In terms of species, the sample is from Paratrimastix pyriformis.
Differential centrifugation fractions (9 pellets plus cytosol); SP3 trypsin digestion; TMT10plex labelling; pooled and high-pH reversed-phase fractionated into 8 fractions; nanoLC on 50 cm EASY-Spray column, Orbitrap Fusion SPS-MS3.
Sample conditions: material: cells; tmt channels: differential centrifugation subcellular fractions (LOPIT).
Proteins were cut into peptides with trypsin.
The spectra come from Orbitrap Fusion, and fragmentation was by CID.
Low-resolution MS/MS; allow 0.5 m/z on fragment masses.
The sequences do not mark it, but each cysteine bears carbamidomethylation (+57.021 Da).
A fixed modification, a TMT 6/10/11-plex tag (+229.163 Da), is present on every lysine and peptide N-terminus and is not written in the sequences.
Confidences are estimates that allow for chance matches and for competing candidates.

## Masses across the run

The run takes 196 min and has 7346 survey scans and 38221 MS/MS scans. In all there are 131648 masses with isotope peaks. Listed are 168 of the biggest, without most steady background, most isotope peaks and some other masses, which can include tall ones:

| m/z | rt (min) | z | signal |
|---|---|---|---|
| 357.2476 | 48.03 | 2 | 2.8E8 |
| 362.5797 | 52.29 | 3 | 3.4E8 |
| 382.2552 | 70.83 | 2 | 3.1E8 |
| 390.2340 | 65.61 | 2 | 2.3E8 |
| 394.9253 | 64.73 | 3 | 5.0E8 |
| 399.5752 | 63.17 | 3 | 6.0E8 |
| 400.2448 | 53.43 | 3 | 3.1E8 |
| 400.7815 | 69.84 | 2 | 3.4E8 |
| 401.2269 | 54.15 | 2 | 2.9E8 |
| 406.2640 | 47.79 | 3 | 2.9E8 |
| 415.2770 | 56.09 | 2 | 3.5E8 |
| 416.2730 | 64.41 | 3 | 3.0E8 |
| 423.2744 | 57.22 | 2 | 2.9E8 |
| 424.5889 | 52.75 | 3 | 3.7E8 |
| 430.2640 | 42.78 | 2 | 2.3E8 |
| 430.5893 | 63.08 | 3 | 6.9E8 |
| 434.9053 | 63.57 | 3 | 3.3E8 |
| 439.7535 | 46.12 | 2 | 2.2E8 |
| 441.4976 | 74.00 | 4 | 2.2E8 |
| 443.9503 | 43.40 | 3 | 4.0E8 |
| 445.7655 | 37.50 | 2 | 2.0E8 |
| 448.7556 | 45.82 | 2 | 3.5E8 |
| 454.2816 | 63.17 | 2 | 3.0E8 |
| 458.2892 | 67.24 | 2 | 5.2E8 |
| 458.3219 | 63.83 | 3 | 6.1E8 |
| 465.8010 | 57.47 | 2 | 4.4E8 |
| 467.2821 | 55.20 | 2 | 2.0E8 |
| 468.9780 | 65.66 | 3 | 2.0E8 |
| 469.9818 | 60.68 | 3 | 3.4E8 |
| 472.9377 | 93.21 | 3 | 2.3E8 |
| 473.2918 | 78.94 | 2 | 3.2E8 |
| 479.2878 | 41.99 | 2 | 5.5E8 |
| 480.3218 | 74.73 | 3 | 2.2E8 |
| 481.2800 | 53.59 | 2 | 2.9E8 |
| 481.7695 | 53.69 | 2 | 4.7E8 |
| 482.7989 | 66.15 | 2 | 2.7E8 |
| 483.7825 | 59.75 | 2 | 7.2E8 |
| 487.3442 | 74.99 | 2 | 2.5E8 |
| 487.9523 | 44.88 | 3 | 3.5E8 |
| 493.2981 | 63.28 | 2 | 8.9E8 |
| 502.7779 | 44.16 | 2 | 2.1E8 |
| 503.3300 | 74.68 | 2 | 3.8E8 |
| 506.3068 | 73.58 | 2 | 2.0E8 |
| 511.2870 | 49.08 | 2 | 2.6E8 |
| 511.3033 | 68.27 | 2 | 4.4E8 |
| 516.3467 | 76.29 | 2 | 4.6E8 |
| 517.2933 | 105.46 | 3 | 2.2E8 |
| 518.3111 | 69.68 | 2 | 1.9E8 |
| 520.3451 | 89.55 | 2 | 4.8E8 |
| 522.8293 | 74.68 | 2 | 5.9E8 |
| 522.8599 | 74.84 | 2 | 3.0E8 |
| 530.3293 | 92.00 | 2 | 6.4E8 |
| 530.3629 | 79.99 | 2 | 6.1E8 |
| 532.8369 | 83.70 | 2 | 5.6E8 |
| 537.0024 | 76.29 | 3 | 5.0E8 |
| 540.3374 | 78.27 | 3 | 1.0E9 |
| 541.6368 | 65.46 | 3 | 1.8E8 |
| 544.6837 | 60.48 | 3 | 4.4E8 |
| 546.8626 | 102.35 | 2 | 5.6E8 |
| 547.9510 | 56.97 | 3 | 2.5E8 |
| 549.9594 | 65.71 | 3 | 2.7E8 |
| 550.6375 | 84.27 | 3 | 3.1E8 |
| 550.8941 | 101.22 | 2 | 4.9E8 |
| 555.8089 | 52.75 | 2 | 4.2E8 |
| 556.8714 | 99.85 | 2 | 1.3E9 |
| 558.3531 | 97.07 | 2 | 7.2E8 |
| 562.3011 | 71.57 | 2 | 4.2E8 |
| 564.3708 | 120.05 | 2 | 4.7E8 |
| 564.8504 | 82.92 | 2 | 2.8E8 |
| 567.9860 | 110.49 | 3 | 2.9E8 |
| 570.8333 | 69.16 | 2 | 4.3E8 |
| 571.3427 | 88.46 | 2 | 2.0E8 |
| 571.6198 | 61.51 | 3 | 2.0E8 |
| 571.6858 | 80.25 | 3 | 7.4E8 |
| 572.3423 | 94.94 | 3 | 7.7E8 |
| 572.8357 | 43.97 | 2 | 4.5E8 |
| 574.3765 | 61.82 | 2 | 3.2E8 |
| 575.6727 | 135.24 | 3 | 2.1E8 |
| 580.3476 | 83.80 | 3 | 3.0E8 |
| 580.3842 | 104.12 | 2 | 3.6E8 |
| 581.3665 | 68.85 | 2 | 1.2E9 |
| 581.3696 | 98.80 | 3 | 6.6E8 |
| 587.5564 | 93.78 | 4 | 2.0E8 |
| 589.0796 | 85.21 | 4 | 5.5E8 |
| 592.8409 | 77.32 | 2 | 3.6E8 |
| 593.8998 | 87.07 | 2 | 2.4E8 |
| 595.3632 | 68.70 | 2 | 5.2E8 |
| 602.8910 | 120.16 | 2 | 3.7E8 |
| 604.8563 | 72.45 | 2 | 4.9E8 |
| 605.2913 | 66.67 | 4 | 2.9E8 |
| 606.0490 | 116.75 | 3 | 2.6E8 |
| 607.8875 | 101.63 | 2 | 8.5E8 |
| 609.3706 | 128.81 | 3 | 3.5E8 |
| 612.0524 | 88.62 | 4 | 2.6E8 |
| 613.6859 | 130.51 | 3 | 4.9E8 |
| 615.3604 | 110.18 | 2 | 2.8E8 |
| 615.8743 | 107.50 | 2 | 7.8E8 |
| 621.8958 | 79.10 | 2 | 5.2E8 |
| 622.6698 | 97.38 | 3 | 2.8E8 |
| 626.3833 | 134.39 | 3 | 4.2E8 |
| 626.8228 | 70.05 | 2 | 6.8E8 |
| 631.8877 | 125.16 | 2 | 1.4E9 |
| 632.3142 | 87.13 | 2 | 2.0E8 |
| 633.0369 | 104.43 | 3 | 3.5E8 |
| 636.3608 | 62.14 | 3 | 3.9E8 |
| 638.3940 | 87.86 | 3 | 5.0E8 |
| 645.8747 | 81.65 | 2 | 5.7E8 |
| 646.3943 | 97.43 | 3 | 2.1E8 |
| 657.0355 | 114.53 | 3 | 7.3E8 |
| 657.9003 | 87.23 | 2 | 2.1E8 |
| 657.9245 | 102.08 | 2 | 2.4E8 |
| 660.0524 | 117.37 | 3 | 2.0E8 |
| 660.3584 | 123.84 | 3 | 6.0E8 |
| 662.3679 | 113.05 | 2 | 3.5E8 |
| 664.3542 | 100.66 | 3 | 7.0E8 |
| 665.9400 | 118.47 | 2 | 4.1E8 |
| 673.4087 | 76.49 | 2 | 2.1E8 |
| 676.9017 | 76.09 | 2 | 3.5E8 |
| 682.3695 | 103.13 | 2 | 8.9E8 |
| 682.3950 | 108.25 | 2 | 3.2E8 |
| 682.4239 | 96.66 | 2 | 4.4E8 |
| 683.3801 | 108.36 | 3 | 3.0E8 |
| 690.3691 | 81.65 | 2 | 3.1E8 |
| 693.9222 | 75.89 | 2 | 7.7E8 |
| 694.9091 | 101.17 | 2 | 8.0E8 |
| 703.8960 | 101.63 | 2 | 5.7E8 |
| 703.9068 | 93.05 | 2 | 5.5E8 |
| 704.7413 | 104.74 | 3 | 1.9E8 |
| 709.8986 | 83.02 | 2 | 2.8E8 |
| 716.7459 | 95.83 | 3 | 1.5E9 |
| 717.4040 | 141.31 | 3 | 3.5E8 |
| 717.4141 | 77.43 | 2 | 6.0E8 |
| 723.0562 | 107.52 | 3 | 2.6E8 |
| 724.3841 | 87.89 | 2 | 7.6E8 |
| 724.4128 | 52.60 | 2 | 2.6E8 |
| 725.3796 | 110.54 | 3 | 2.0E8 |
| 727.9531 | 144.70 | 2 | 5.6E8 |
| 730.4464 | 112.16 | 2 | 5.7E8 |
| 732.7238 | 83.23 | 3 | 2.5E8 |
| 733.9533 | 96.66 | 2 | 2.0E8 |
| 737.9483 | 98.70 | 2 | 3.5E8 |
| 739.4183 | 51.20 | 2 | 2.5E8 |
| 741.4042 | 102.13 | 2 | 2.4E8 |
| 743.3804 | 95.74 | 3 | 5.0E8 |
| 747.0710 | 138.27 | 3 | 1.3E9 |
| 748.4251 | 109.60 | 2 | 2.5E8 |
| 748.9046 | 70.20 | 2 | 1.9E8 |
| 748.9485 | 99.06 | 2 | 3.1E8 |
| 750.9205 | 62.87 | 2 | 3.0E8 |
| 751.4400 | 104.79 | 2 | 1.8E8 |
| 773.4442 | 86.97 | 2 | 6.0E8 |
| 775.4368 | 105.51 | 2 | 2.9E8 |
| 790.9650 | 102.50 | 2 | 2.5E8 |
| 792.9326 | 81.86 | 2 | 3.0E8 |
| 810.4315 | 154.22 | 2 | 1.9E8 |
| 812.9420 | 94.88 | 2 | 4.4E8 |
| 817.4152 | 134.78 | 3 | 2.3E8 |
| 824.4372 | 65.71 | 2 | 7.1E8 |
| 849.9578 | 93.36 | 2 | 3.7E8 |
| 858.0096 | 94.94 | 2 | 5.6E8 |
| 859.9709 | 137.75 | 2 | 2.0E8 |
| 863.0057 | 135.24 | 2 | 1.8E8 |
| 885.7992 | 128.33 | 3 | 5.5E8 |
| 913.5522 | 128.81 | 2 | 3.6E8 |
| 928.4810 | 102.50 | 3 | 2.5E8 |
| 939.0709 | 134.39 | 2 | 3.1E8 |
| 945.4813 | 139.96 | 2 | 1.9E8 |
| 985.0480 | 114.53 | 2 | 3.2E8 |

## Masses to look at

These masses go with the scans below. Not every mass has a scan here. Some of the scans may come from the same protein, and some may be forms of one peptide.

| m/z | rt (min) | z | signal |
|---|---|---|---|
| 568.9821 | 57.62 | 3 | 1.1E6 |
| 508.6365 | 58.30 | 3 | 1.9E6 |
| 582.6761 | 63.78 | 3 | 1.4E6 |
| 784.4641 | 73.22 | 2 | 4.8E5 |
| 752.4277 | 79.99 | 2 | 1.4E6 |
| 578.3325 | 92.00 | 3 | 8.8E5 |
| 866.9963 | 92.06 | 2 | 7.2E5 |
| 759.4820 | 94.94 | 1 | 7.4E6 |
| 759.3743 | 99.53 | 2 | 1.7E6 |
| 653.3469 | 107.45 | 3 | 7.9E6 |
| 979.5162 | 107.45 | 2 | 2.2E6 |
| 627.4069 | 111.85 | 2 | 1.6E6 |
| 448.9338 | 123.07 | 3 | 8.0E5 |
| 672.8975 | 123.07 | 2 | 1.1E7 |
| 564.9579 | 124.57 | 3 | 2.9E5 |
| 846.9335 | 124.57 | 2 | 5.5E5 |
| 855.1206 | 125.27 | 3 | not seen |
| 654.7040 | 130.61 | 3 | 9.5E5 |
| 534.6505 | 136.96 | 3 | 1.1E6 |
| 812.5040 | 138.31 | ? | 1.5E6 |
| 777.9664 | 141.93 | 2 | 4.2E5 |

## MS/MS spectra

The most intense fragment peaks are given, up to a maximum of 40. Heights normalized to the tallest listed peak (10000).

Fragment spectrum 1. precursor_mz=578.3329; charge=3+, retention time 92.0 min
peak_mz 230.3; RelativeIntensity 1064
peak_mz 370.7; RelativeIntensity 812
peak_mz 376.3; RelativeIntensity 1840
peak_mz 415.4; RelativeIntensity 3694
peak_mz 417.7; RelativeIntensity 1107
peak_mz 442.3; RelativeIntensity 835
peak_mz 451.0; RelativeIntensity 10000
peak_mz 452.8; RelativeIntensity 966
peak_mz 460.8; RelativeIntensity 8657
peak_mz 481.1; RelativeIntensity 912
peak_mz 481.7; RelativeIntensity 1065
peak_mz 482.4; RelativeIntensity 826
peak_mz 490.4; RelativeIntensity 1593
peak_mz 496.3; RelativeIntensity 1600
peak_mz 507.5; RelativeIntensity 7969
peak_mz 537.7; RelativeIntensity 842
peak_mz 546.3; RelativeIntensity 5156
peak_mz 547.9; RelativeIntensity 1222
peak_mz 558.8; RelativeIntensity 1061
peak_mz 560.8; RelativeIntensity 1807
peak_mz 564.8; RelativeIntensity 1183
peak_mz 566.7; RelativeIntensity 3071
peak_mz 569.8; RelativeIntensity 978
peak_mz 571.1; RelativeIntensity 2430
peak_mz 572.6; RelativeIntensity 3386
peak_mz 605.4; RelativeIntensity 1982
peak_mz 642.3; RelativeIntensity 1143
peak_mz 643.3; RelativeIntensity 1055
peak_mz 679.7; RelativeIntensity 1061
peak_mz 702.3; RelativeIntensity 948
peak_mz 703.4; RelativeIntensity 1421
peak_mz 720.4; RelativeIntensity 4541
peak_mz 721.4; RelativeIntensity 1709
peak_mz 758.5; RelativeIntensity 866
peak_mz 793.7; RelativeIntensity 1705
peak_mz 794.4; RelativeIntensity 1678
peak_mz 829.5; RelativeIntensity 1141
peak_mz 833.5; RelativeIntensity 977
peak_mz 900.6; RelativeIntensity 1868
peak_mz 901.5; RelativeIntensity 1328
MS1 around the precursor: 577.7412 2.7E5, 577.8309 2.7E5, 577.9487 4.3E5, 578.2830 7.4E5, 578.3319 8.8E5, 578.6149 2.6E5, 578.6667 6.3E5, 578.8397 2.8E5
Assigned peaks: 370.7 b6-18^2, 376.3 y1, 415.4 b7^2, 442.3 b2, 451.0 b8^2, 452.8 y6^2, 490.4 y2, 507.5 b9^2, 564.8 b10^2, 572.6 precursor-18^3, 605.4 y3, 679.7 b12^2, 703.4 y4-17, 720.4 y4, 721.4 y4 iso1, 758.5 b6, 829.5 b7, 833.5 y5, 900.6 b8, 901.5 b8 iso1
Peptide call: LVSATGAALDDNK
Chance of being right: 99%
Other possibilities: none

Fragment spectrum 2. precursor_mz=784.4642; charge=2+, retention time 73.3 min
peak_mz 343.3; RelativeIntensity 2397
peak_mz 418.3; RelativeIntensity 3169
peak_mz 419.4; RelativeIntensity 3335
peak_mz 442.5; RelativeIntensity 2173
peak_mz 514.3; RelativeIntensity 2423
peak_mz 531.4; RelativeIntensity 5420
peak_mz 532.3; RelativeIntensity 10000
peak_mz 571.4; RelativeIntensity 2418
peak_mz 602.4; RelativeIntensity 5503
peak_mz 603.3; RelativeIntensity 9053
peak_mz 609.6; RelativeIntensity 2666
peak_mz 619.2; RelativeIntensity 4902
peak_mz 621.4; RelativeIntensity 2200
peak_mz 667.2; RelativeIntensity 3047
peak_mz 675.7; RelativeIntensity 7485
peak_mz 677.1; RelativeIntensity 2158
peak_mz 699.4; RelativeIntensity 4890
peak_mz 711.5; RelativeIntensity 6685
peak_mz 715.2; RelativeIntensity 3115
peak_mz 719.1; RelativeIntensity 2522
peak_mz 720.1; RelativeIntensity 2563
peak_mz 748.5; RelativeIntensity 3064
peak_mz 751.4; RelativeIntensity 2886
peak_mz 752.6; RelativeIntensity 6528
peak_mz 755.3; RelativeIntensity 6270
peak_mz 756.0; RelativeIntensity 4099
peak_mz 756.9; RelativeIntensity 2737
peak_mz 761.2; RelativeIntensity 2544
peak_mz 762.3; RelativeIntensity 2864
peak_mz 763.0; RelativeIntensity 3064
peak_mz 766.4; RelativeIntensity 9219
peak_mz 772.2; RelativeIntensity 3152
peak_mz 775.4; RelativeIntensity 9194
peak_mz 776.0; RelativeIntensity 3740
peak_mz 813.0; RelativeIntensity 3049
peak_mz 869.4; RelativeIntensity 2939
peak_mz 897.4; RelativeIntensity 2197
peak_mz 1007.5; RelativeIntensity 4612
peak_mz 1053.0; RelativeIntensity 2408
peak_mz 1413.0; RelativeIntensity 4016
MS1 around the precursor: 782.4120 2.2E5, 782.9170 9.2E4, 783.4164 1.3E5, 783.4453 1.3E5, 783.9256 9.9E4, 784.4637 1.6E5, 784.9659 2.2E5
Assigned peaks: 343.3 b1, 442.5 b2, 571.4 b3, 699.4 b4, 755.3 y6, 775.4 precursor-18^2, 869.4 y8, 1007.5 b8
Peptide call: LVEQGGPPGAGK
Chance of being right: 99%
Other possibilities: none

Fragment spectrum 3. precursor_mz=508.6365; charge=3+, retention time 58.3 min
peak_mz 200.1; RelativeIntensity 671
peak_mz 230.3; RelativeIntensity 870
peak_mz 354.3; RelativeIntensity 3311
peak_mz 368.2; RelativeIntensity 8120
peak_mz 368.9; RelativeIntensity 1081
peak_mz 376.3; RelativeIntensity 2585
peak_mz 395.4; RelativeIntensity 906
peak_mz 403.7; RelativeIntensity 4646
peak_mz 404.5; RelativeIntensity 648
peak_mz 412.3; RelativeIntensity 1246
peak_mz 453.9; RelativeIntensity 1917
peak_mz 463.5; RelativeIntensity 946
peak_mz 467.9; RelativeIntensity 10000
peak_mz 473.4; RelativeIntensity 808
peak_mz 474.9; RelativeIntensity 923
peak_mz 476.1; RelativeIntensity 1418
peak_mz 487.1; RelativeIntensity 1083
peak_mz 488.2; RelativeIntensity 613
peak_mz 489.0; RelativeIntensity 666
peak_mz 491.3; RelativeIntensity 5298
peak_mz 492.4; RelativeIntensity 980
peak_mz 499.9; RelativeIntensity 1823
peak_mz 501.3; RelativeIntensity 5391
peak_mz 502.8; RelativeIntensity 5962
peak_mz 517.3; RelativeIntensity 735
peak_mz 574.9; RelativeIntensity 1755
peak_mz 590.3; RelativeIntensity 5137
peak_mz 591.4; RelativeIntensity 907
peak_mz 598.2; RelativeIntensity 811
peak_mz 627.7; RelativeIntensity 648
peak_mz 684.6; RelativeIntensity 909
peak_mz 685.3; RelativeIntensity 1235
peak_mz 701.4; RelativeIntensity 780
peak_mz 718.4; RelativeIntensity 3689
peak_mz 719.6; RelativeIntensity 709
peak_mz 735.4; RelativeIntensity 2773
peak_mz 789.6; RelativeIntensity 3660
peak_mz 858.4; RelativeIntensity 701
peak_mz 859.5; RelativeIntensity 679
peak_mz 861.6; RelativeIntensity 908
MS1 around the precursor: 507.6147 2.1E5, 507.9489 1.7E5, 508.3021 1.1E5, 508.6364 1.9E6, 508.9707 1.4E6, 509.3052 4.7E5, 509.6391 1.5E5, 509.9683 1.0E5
Assigned peaks: 368.2 b5^2, 376.3 y1, 395.4 y5^2, 403.7 b6^2, 467.9 b7^2, 491.3 y2, 492.4 y2 iso1, 501.3 b3, 502.8 precursor-18^3, 517.3 b8^2, 574.9 b9^2, 590.3 y3, 591.4 y3 iso1, 701.4 y4-17, 718.4 y4, 719.6 y4 iso1, 735.4 b5, 789.6 y5
Peptide call: TGIPHAQVDK
Chance of being right: 99%
Other possibilities: none

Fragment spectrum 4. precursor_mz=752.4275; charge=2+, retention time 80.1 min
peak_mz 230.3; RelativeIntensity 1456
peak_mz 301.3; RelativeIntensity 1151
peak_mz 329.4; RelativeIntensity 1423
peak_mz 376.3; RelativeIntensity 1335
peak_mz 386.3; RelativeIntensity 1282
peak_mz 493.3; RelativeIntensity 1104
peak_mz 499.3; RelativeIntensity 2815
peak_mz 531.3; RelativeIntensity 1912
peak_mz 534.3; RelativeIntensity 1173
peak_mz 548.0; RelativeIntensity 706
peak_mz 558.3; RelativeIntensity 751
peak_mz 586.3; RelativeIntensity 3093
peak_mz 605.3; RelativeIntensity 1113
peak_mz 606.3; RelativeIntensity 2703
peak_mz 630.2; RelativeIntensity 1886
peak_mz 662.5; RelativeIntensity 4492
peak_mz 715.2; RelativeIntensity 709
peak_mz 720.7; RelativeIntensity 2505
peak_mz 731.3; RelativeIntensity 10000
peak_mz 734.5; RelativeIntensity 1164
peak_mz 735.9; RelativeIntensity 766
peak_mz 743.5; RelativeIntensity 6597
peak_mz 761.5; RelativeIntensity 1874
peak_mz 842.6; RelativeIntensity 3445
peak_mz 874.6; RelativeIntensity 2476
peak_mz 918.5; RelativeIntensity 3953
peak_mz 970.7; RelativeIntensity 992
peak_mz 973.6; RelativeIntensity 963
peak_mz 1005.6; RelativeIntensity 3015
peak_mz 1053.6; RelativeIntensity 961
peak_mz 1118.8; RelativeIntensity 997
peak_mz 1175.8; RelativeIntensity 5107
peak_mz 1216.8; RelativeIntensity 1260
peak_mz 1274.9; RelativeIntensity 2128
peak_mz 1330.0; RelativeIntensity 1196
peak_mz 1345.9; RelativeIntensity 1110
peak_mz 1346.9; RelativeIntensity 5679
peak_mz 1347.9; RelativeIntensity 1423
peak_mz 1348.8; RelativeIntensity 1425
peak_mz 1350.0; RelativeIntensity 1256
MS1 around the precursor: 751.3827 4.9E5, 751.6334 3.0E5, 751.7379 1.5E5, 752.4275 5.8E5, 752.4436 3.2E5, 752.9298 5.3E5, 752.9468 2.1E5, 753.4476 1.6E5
Assigned peaks: 301.3 a1, 329.4 b1, 386.3 b2, 499.3 b3, 558.3 a4, 586.3 b4, 743.5 precursor-18^2, 918.5 y8, 1005.6 y9, 1053.6 b9, 1118.8 y10, 1175.8 y11, 1216.8 b10, 1330.0 b11
Peptide call: VGLSPQQGGYIR
Chance of being right: 99%
Other possibilities: none

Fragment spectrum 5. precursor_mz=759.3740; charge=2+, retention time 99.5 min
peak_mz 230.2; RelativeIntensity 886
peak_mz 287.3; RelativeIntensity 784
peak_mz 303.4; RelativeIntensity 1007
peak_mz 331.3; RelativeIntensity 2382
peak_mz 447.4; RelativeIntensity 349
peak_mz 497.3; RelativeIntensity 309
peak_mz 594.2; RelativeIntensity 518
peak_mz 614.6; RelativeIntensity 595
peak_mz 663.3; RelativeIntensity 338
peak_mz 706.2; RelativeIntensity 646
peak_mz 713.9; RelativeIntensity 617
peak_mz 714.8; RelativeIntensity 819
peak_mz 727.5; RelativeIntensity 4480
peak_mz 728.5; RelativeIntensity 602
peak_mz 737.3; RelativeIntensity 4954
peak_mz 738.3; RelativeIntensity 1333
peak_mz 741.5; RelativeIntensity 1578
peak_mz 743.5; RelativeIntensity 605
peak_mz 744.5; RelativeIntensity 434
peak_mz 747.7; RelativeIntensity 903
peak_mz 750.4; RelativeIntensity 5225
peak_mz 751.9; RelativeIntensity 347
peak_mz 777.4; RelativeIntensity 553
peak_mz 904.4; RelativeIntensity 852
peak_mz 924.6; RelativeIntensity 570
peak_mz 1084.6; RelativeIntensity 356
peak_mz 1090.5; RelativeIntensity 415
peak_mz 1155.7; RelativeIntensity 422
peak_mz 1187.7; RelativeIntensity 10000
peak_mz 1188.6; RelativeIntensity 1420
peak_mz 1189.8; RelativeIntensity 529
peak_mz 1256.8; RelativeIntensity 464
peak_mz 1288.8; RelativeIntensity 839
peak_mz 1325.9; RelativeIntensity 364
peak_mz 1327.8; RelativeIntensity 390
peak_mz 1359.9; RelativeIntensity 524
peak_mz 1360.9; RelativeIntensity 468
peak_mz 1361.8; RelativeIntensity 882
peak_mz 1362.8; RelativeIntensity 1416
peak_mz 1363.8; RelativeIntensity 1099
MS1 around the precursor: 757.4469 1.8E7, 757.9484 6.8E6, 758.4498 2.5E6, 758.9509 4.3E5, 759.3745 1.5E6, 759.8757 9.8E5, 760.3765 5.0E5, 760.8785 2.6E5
Assigned peaks: 303.4 a1, 331.3 b1, 614.6 b3, 741.5 y6, 750.4 precursor-18^2, 777.4 b4, 904.4 y7, 924.6 b5, 1084.6 b6, 1090.5 y8, 1155.7 b7, 1187.7 y9, 1188.6 y9 iso1, 1256.8 b8, 1325.9 b9-18
Peptide call: TPWYFCATSR
Chance of being right: 99%
Other possibilities: none

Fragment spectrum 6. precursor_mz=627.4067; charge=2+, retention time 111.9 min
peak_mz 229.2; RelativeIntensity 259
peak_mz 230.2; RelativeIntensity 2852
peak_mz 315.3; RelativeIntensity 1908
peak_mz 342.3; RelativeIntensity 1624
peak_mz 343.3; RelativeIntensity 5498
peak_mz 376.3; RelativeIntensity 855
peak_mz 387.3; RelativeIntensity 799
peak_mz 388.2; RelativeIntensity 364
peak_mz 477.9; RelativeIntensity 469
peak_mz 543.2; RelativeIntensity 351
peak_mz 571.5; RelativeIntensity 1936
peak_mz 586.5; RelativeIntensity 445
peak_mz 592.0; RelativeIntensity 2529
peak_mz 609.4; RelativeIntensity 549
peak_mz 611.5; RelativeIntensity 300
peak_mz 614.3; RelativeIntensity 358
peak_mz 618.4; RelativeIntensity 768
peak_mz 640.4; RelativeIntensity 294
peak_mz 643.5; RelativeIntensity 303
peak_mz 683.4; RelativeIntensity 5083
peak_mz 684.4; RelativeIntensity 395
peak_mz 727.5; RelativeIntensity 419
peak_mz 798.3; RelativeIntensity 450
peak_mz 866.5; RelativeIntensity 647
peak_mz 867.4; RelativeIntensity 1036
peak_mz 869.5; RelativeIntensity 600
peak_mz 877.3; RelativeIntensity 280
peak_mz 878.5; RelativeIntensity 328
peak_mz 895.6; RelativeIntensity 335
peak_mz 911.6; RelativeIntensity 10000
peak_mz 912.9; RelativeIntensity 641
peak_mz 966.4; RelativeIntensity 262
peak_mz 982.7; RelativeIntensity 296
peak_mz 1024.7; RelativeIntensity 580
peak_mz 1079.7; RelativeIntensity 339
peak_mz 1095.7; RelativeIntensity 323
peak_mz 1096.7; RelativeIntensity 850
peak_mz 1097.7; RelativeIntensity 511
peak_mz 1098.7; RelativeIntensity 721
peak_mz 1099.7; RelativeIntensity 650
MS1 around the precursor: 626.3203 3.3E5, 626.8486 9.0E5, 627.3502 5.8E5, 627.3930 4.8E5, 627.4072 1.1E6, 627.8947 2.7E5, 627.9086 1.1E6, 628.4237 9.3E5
Assigned peaks: 315.3 a1, 342.3 y4^2, 343.3 b1, 376.3 y1, 571.5 b3, 586.5 y3, 618.4 precursor-18^2, 683.4 y4, 684.4 y4 iso1, 878.5 b6, 911.6 y6
Peptide call: LPMPPLK
Chance of being right: 40%
Other possibilities: none

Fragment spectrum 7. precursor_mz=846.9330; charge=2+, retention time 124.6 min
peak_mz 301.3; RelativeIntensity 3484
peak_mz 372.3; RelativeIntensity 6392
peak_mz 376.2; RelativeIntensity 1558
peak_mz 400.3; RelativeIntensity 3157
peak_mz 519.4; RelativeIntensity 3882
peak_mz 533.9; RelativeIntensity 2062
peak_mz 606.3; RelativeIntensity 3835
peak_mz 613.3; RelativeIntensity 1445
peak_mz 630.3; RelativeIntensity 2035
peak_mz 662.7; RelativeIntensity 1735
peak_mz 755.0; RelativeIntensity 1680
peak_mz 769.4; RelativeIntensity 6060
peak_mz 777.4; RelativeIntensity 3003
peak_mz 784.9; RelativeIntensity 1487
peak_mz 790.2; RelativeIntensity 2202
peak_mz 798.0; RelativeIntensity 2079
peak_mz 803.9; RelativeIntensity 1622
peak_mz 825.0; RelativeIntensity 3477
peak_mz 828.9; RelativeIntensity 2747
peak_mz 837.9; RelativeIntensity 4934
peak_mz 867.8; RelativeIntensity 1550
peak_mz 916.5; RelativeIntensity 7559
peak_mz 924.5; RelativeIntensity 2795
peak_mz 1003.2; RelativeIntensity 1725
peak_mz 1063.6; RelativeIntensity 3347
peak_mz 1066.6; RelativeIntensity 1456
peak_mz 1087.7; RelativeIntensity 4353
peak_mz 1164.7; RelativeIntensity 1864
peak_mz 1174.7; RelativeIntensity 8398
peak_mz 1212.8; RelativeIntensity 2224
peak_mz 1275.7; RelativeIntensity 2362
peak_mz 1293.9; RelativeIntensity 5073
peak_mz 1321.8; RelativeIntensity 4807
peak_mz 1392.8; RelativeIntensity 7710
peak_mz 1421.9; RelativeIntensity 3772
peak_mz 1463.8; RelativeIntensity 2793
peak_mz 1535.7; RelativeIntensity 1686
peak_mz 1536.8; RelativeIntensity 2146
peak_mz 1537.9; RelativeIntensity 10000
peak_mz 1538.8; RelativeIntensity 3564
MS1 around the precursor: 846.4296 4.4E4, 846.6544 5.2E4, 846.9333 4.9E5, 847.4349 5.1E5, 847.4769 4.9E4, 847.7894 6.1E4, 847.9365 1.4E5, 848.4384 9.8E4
Assigned peaks: 301.3 b1, 372.3 b2, 400.3 y3, 519.4 b3, 606.3 b4, 613.3 y5-17, 630.3 y5, 769.4 b5, 777.4 y6, 837.9 precursor-18^2, 916.5 b6, 924.5 y7, 1063.6 b7, 1087.7 y8, 1164.7 b8, 1174.7 y9, 1275.7 b9-18, 1293.9 b9, 1321.8 y10, 1392.8 y11, 1421.9 b10
Peptide call: AAFSYFFTEQPR
Chance of being right: 99%
Other possibilities: none

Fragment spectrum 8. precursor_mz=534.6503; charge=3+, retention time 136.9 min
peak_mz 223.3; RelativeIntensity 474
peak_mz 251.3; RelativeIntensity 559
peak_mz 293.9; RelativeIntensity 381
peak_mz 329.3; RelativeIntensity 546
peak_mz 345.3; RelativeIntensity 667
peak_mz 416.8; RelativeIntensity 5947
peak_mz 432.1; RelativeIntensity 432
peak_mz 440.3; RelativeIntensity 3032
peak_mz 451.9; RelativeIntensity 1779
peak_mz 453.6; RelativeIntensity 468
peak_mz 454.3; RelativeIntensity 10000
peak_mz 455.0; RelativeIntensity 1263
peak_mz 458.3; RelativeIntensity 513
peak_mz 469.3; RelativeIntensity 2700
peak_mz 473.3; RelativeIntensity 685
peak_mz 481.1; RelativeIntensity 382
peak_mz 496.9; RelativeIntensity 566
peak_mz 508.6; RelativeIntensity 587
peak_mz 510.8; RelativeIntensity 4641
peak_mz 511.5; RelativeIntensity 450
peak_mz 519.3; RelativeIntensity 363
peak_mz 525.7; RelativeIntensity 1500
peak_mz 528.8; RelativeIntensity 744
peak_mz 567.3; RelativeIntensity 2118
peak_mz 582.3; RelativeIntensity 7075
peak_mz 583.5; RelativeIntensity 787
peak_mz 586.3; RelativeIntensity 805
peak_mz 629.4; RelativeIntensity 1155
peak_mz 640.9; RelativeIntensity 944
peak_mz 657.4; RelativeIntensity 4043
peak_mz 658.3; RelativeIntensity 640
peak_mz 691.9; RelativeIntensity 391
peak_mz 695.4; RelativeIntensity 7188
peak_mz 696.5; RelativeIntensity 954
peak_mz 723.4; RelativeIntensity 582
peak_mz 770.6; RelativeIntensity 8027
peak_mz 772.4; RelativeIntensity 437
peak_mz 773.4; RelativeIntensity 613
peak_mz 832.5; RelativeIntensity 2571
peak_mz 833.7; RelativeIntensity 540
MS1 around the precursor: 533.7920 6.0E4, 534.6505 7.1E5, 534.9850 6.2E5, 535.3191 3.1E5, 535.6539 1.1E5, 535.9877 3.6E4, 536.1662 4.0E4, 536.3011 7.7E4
Assigned peaks: 345.3 b1, 416.8 y6^2, 440.3 b2-18, 454.3 b6^2, 458.3 b2, 469.3 y3, 473.3 y7^2, 510.8 b7^2, 567.3 b8^2, 582.3 y4, 583.5 y4 iso1, 586.3 b3, 629.4 y10^2 or a4, 640.9 b9^2, 657.4 b4, 658.3 b4 iso1, 695.4 y5, 696.5 y5 iso1, 832.5 y6
Peptide call: DLQALHILFFR
Chance of being right: 99%
Other possibilities: none

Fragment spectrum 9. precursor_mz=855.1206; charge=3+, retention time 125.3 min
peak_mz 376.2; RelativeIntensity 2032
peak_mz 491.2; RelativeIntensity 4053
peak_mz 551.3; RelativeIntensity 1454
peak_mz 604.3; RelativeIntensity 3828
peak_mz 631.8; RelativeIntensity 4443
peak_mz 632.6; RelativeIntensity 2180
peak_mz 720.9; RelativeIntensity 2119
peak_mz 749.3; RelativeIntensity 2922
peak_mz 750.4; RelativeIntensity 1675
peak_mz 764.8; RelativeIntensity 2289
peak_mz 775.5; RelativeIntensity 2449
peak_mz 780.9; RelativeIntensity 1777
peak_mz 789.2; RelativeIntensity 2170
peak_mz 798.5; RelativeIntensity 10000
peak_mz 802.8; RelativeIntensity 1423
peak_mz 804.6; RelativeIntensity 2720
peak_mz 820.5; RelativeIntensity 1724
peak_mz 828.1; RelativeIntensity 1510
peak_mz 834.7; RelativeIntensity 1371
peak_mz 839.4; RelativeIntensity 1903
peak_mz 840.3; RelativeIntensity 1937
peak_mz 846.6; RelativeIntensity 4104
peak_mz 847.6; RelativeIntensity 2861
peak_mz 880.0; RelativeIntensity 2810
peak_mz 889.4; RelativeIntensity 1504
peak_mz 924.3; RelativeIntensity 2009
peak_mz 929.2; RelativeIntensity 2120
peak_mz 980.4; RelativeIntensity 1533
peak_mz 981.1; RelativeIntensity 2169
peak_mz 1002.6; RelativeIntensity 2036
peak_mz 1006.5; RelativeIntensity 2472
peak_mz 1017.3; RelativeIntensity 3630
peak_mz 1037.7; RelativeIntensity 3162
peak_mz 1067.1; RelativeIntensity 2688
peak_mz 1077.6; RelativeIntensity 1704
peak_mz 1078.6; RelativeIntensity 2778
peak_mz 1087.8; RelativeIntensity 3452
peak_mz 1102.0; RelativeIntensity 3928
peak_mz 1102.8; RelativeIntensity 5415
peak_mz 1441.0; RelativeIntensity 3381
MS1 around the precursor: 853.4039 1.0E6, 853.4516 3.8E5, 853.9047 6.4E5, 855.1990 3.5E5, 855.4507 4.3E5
Assigned peaks: 376.2 y1, 491.2 y2, 551.3 b8^2, 604.3 y3, 749.3 b4, 750.4 b4 iso1, 764.8 b12-18^2, 846.6 b5, 847.6 b5 iso1, 889.4 y6, 924.3 b15^2, 980.4 b16^2, 1002.6 b7, 1017.3 y7
Peptide call: VYQEPGVVACVDQDGLLDK
Chance of being right: 95%
Other possibilities: none

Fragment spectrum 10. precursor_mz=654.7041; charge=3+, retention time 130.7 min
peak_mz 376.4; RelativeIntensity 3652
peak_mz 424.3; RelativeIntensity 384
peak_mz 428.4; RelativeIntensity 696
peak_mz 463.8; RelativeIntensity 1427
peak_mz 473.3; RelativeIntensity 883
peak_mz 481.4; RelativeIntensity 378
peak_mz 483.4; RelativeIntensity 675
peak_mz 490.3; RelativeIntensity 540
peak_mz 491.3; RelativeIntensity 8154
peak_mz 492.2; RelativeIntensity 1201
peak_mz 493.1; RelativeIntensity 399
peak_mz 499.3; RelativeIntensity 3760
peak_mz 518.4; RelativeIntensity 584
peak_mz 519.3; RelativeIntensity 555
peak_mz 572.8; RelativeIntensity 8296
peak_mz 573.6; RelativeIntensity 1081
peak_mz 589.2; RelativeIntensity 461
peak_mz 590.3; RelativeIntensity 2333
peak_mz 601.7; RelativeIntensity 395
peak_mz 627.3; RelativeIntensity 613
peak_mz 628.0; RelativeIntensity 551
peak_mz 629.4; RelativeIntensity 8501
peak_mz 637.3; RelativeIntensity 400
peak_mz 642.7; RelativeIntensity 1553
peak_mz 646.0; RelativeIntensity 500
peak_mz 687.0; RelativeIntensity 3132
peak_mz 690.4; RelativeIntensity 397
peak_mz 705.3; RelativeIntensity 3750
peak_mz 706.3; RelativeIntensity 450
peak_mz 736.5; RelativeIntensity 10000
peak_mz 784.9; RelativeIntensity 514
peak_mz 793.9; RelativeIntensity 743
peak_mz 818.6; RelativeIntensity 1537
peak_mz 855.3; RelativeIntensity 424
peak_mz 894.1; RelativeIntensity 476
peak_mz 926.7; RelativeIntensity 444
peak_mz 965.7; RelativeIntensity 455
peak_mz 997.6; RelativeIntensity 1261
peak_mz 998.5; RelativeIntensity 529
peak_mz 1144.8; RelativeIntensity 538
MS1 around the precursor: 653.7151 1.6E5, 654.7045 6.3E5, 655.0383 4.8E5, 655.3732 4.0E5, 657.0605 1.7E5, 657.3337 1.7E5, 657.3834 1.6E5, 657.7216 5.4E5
Assigned peaks: 376.4 y1, 463.8 b7^2, 473.3 y2-18, 483.4 y6^2, 490.3 b8-18^2, 491.3 y2, 492.2 y2 iso1, 499.3 b8^2, 572.8 b9^2, 590.3 y3 or y9^2, 629.4 b10^2, 687.0 b11^2, 705.3 y4, 706.3 y4 iso1, 736.5 b12^2, 784.9 b13-18^2, 818.6 y5, 926.7 b7, 965.7 y6, 997.6 b8, 998.5 b8 iso1, 1144.8 b9
Peptide call: QLPSEAAAFLDVDK
Chance of being right: 99%
Other possibilities: none

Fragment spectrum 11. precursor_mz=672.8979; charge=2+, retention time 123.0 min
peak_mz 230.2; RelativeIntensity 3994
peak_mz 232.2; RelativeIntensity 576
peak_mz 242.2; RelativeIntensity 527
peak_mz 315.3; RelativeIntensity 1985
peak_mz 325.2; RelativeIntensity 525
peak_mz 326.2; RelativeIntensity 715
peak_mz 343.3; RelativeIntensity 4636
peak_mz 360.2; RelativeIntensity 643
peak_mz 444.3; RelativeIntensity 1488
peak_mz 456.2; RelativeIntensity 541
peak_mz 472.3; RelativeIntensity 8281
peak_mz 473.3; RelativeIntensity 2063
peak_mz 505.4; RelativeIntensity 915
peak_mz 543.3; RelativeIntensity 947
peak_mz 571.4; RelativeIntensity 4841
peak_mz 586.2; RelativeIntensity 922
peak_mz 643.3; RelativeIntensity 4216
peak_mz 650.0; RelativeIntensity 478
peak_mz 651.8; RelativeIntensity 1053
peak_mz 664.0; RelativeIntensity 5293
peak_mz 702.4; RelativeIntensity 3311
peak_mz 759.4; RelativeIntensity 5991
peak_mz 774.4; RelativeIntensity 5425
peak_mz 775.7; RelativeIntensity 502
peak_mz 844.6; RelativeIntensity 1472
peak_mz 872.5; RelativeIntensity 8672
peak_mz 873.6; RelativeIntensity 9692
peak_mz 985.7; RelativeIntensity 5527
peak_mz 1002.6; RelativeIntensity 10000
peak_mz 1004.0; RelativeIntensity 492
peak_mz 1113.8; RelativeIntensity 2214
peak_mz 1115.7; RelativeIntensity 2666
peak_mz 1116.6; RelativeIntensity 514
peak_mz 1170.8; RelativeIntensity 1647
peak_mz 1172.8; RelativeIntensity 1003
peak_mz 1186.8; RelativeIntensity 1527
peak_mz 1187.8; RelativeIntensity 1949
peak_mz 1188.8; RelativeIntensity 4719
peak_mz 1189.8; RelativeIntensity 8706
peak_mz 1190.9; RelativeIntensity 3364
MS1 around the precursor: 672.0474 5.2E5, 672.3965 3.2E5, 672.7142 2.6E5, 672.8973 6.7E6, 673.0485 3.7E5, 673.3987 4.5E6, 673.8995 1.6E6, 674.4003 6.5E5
Assigned peaks: 232.2 y2, 315.3 a1, 343.3 b1, 360.2 y3, 444.3 a2, 456.2 y4-17, 472.3 b2, 473.3 y4, 543.3 a3, 571.4 b3, 643.3 y6, 664.0 precursor-18^2, 702.4 b4, 759.4 b5, 774.4 y7, 844.6 a6, 872.5 b6, 873.6 y8, 985.7 b7, 1002.6 y9, 1113.8 b8, 1170.8 b9
Peptide call: LEVMGILQGR
Chance of being right: 99%
Other possibilities: none

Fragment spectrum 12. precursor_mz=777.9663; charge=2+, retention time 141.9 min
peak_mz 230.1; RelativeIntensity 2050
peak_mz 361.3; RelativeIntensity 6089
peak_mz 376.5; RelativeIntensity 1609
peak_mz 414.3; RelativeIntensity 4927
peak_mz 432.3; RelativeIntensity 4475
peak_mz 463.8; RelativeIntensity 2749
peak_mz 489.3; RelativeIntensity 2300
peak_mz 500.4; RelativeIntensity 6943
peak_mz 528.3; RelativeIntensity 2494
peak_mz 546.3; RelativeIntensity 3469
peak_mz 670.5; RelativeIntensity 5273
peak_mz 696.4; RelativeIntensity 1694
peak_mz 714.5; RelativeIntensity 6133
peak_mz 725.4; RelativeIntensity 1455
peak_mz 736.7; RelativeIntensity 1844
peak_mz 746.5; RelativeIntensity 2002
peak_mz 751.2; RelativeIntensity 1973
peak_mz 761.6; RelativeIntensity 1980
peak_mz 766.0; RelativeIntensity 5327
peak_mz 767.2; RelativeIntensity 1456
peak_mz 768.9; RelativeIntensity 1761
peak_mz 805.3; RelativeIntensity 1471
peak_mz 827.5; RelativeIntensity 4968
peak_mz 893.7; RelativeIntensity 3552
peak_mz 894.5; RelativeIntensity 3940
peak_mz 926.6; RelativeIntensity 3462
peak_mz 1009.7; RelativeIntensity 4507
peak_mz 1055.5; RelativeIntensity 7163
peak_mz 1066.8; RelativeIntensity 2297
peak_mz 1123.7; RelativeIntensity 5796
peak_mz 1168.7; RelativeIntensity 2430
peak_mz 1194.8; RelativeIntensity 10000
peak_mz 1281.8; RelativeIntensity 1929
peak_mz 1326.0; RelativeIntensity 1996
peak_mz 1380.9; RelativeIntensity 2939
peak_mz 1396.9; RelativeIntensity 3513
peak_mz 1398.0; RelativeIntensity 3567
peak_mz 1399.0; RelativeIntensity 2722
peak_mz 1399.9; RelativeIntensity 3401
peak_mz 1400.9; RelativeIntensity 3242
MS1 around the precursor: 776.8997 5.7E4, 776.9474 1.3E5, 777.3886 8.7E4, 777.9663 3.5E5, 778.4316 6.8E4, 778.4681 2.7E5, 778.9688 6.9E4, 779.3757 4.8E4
Assigned peaks: 361.3 b1, 414.3 b2-18, 432.3 b2, 489.3 b3, 500.4 y4, 528.3 b4-18, 546.3 b4, 696.4 b6-18, 714.5 b6, 768.9 precursor-18^2, 827.5 b7, 926.6 b8, 1009.7 y9, 1055.5 b9, 1066.8 y10, 1123.7 y11, 1168.7 b10, 1194.8 y12, 1281.8 b11, 1380.9 b12
Peptide call: MAGGPALVELLVR
Chance of being right: 99%
Other possibilities: none

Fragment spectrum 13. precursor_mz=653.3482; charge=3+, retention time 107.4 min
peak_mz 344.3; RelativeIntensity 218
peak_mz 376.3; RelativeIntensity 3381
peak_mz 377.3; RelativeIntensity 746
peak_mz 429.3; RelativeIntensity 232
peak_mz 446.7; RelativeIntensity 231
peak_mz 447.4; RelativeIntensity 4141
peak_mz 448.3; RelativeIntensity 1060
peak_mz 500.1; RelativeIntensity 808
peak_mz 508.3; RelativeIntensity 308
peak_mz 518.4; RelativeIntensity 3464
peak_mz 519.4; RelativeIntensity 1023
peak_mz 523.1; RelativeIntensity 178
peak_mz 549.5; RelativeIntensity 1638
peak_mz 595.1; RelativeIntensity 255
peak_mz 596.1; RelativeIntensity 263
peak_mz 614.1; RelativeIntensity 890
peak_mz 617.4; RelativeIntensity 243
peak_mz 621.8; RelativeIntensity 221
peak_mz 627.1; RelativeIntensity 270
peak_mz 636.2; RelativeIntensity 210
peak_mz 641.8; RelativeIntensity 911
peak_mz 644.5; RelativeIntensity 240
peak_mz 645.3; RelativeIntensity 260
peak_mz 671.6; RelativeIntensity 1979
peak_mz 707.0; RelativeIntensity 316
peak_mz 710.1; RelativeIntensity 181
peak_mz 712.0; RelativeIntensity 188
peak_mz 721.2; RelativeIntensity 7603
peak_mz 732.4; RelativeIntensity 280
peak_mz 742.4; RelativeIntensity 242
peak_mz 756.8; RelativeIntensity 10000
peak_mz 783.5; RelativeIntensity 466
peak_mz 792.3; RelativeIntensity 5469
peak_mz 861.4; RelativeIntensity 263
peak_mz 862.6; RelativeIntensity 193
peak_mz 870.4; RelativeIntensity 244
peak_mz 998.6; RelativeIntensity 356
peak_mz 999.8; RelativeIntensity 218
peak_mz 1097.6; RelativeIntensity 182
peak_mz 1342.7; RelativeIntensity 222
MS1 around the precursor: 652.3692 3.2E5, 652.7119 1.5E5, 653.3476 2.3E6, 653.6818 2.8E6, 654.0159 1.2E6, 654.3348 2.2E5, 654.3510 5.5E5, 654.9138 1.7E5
Assigned peaks: 376.3 y1, 377.3 y1 iso1, 429.3 y2-18, 447.4 y2, 448.3 y2 iso1, 500.1 b6^2, 508.3 b2, 518.4 y3, 519.4 y3 iso1, 549.5 b7^2, 614.1 b8^2, 617.4 y4, 671.6 b9^2, 721.2 b10^2, 732.4 y5, 742.4 b4, 756.8 b11^2, 792.3 b12^2, 861.4 y6, 870.4 b5, 998.6 b6, 1097.6 b7
Peptide call: DYFSQQVEDVAAK
Chance of being right: 99%
Other possibilities: none

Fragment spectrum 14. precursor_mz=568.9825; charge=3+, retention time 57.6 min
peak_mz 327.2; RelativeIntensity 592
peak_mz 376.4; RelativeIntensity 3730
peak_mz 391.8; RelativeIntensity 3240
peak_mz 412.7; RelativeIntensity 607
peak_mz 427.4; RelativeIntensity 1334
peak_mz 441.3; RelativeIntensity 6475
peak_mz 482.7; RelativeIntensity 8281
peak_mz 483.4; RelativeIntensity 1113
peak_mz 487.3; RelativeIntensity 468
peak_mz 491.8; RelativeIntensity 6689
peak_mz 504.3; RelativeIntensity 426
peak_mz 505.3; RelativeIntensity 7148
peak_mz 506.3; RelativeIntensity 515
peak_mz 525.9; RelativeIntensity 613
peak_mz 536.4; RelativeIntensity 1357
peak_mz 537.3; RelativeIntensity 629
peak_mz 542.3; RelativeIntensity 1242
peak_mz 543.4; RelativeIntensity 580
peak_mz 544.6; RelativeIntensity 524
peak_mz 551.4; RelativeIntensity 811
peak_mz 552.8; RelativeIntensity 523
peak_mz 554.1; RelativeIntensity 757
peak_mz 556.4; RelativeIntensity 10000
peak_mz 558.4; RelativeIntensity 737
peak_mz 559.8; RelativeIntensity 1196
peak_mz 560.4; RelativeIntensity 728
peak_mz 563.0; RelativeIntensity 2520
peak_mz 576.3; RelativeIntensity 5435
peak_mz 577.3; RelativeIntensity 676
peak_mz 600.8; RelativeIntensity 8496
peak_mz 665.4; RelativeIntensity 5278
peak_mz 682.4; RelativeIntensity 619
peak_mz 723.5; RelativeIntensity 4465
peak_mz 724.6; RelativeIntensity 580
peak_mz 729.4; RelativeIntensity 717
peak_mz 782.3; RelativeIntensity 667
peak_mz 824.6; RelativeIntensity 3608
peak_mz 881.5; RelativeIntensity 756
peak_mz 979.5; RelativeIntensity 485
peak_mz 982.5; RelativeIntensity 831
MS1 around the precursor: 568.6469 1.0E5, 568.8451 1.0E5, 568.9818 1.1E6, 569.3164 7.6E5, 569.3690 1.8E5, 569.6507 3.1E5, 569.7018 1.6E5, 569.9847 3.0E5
Assigned peaks: 327.2 b4^2, 376.4 y1, 391.8 b5^2, 412.7 y5^2, 441.3 b6^2, 487.3 y2-18, 491.8 b7^2, 505.3 y2, 506.3 y2 iso1, 556.4 b8-18^2, 558.4 y3-18, 563.0 precursor-18^3, 576.3 y3, 577.3 y3 iso1, 600.8 b9^2, 665.4 b10^2, 723.5 y4, 724.6 y4 iso1, 782.3 b5, 824.6 y5, 881.5 b6, 982.5 b7
Peptide call: SHAQEVTFAEK
Chance of being right: 99%
Other possibilities: none

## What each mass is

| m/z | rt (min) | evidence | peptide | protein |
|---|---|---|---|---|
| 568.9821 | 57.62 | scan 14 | SHAQEVTFAEK | Proteasome-associated protein ECM29 (A0ABQ8UJV9) |
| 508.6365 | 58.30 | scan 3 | TGIPHAQVDK | Nuclear cap-binding protein subunit 1 (A0ABQ8U6I2) |
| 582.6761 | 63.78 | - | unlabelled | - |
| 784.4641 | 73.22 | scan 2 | LVEQGGPPGAGK | Proteasome-associated protein ECM29 (A0ABQ8UJV9) |
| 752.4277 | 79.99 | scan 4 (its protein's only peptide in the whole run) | VGLSPQQGGYIR | Uncharacterized protein (A0ABQ8UJG2) (rests on one peptide) |
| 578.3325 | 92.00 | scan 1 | LVSATGAALDDNK | mitogen-activated protein kinase kinase kinase (A0ABQ8UD21) |
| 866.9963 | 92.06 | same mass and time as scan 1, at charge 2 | LVSATGAALDDNK | mitogen-activated protein kinase kinase kinase (A0ABQ8UD21) |
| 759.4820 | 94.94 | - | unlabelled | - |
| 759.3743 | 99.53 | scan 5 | TPWYFCATSR | Nuclear cap-binding protein subunit 1 (A0ABQ8U6I2) |
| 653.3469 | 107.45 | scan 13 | DYFSQQVEDVAAK | COP9 signalosome complex subunit 5 (A0ABQ8U5U2) |
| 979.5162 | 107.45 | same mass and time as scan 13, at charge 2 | DYFSQQVEDVAAK | COP9 signalosome complex subunit 5 (A0ABQ8U5U2) |
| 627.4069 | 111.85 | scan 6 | LPMPPLK (only a guess) | Nuclear cap-binding protein subunit 1 (A0ABQ8U6I2), if the peptide is right |
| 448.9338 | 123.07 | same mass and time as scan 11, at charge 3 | LEVMGILQGR | COP9 signalosome complex subunit 5 (A0ABQ8U5U2) |
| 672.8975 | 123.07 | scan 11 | LEVMGILQGR | COP9 signalosome complex subunit 5 (A0ABQ8U5U2) |
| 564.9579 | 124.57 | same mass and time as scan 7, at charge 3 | AAFSYFFTEQPR | Proteasome-associated protein ECM29 (A0ABQ8UJV9) |
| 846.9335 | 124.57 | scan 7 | AAFSYFFTEQPR | Proteasome-associated protein ECM29 (A0ABQ8UJV9) |
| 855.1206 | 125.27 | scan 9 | VYQEPGVVACVDQDGLLDK | Dynein heavy chain 6 (A0ABQ8UPI7) |
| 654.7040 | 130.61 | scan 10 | QLPSEAAAFLDVDK | Dynein heavy chain 6 (A0ABQ8UPI7) |
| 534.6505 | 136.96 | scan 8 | DLQALHILFFR | Nuclear cap-binding protein subunit 1 (A0ABQ8U6I2) |
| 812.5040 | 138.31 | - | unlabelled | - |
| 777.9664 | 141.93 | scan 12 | MAGGPALVELLVR | mitogen-activated protein kinase kinase kinase (A0ABQ8UD21) |

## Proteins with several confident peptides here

- Scans 1 and 12: 2 peptides of mitogen-activated protein kinase kinase kinase (PAPYR_7986, A0ABQ8UD21). These scans cover residues 424-436 and 527-539 of its 662 residues.
- Scans 2, 7 and 14: 3 peptides of Proteasome-associated protein ECM29 (PAPYR_4887, A0ABQ8UJV9). These scans cover residues 152-163, 1007-1017 and 1668-1679 of its 2239 residues.
- Scans 3, 5 and 8: 3 peptides of Nuclear cap-binding protein subunit 1 (PAPYR_10227, A0ABQ8U6I2). These scans cover residues 220-229, 677-687 and 709-718 of its 766 residues. Scan 6 may belong here too.
- Scans 9 and 10: 2 peptides of Dynein heavy chain 6 (PAPYR_2510, A0ABQ8UPI7). These scans cover residues 401-414 and 423-441 of its 604 residues.
- Scans 11 and 13: 2 peptides of COP9 signalosome complex subunit 5 (PAPYR_10535, A0ABQ8U5U2). These scans cover residues 60-69 and 243-255 of its 306 residues.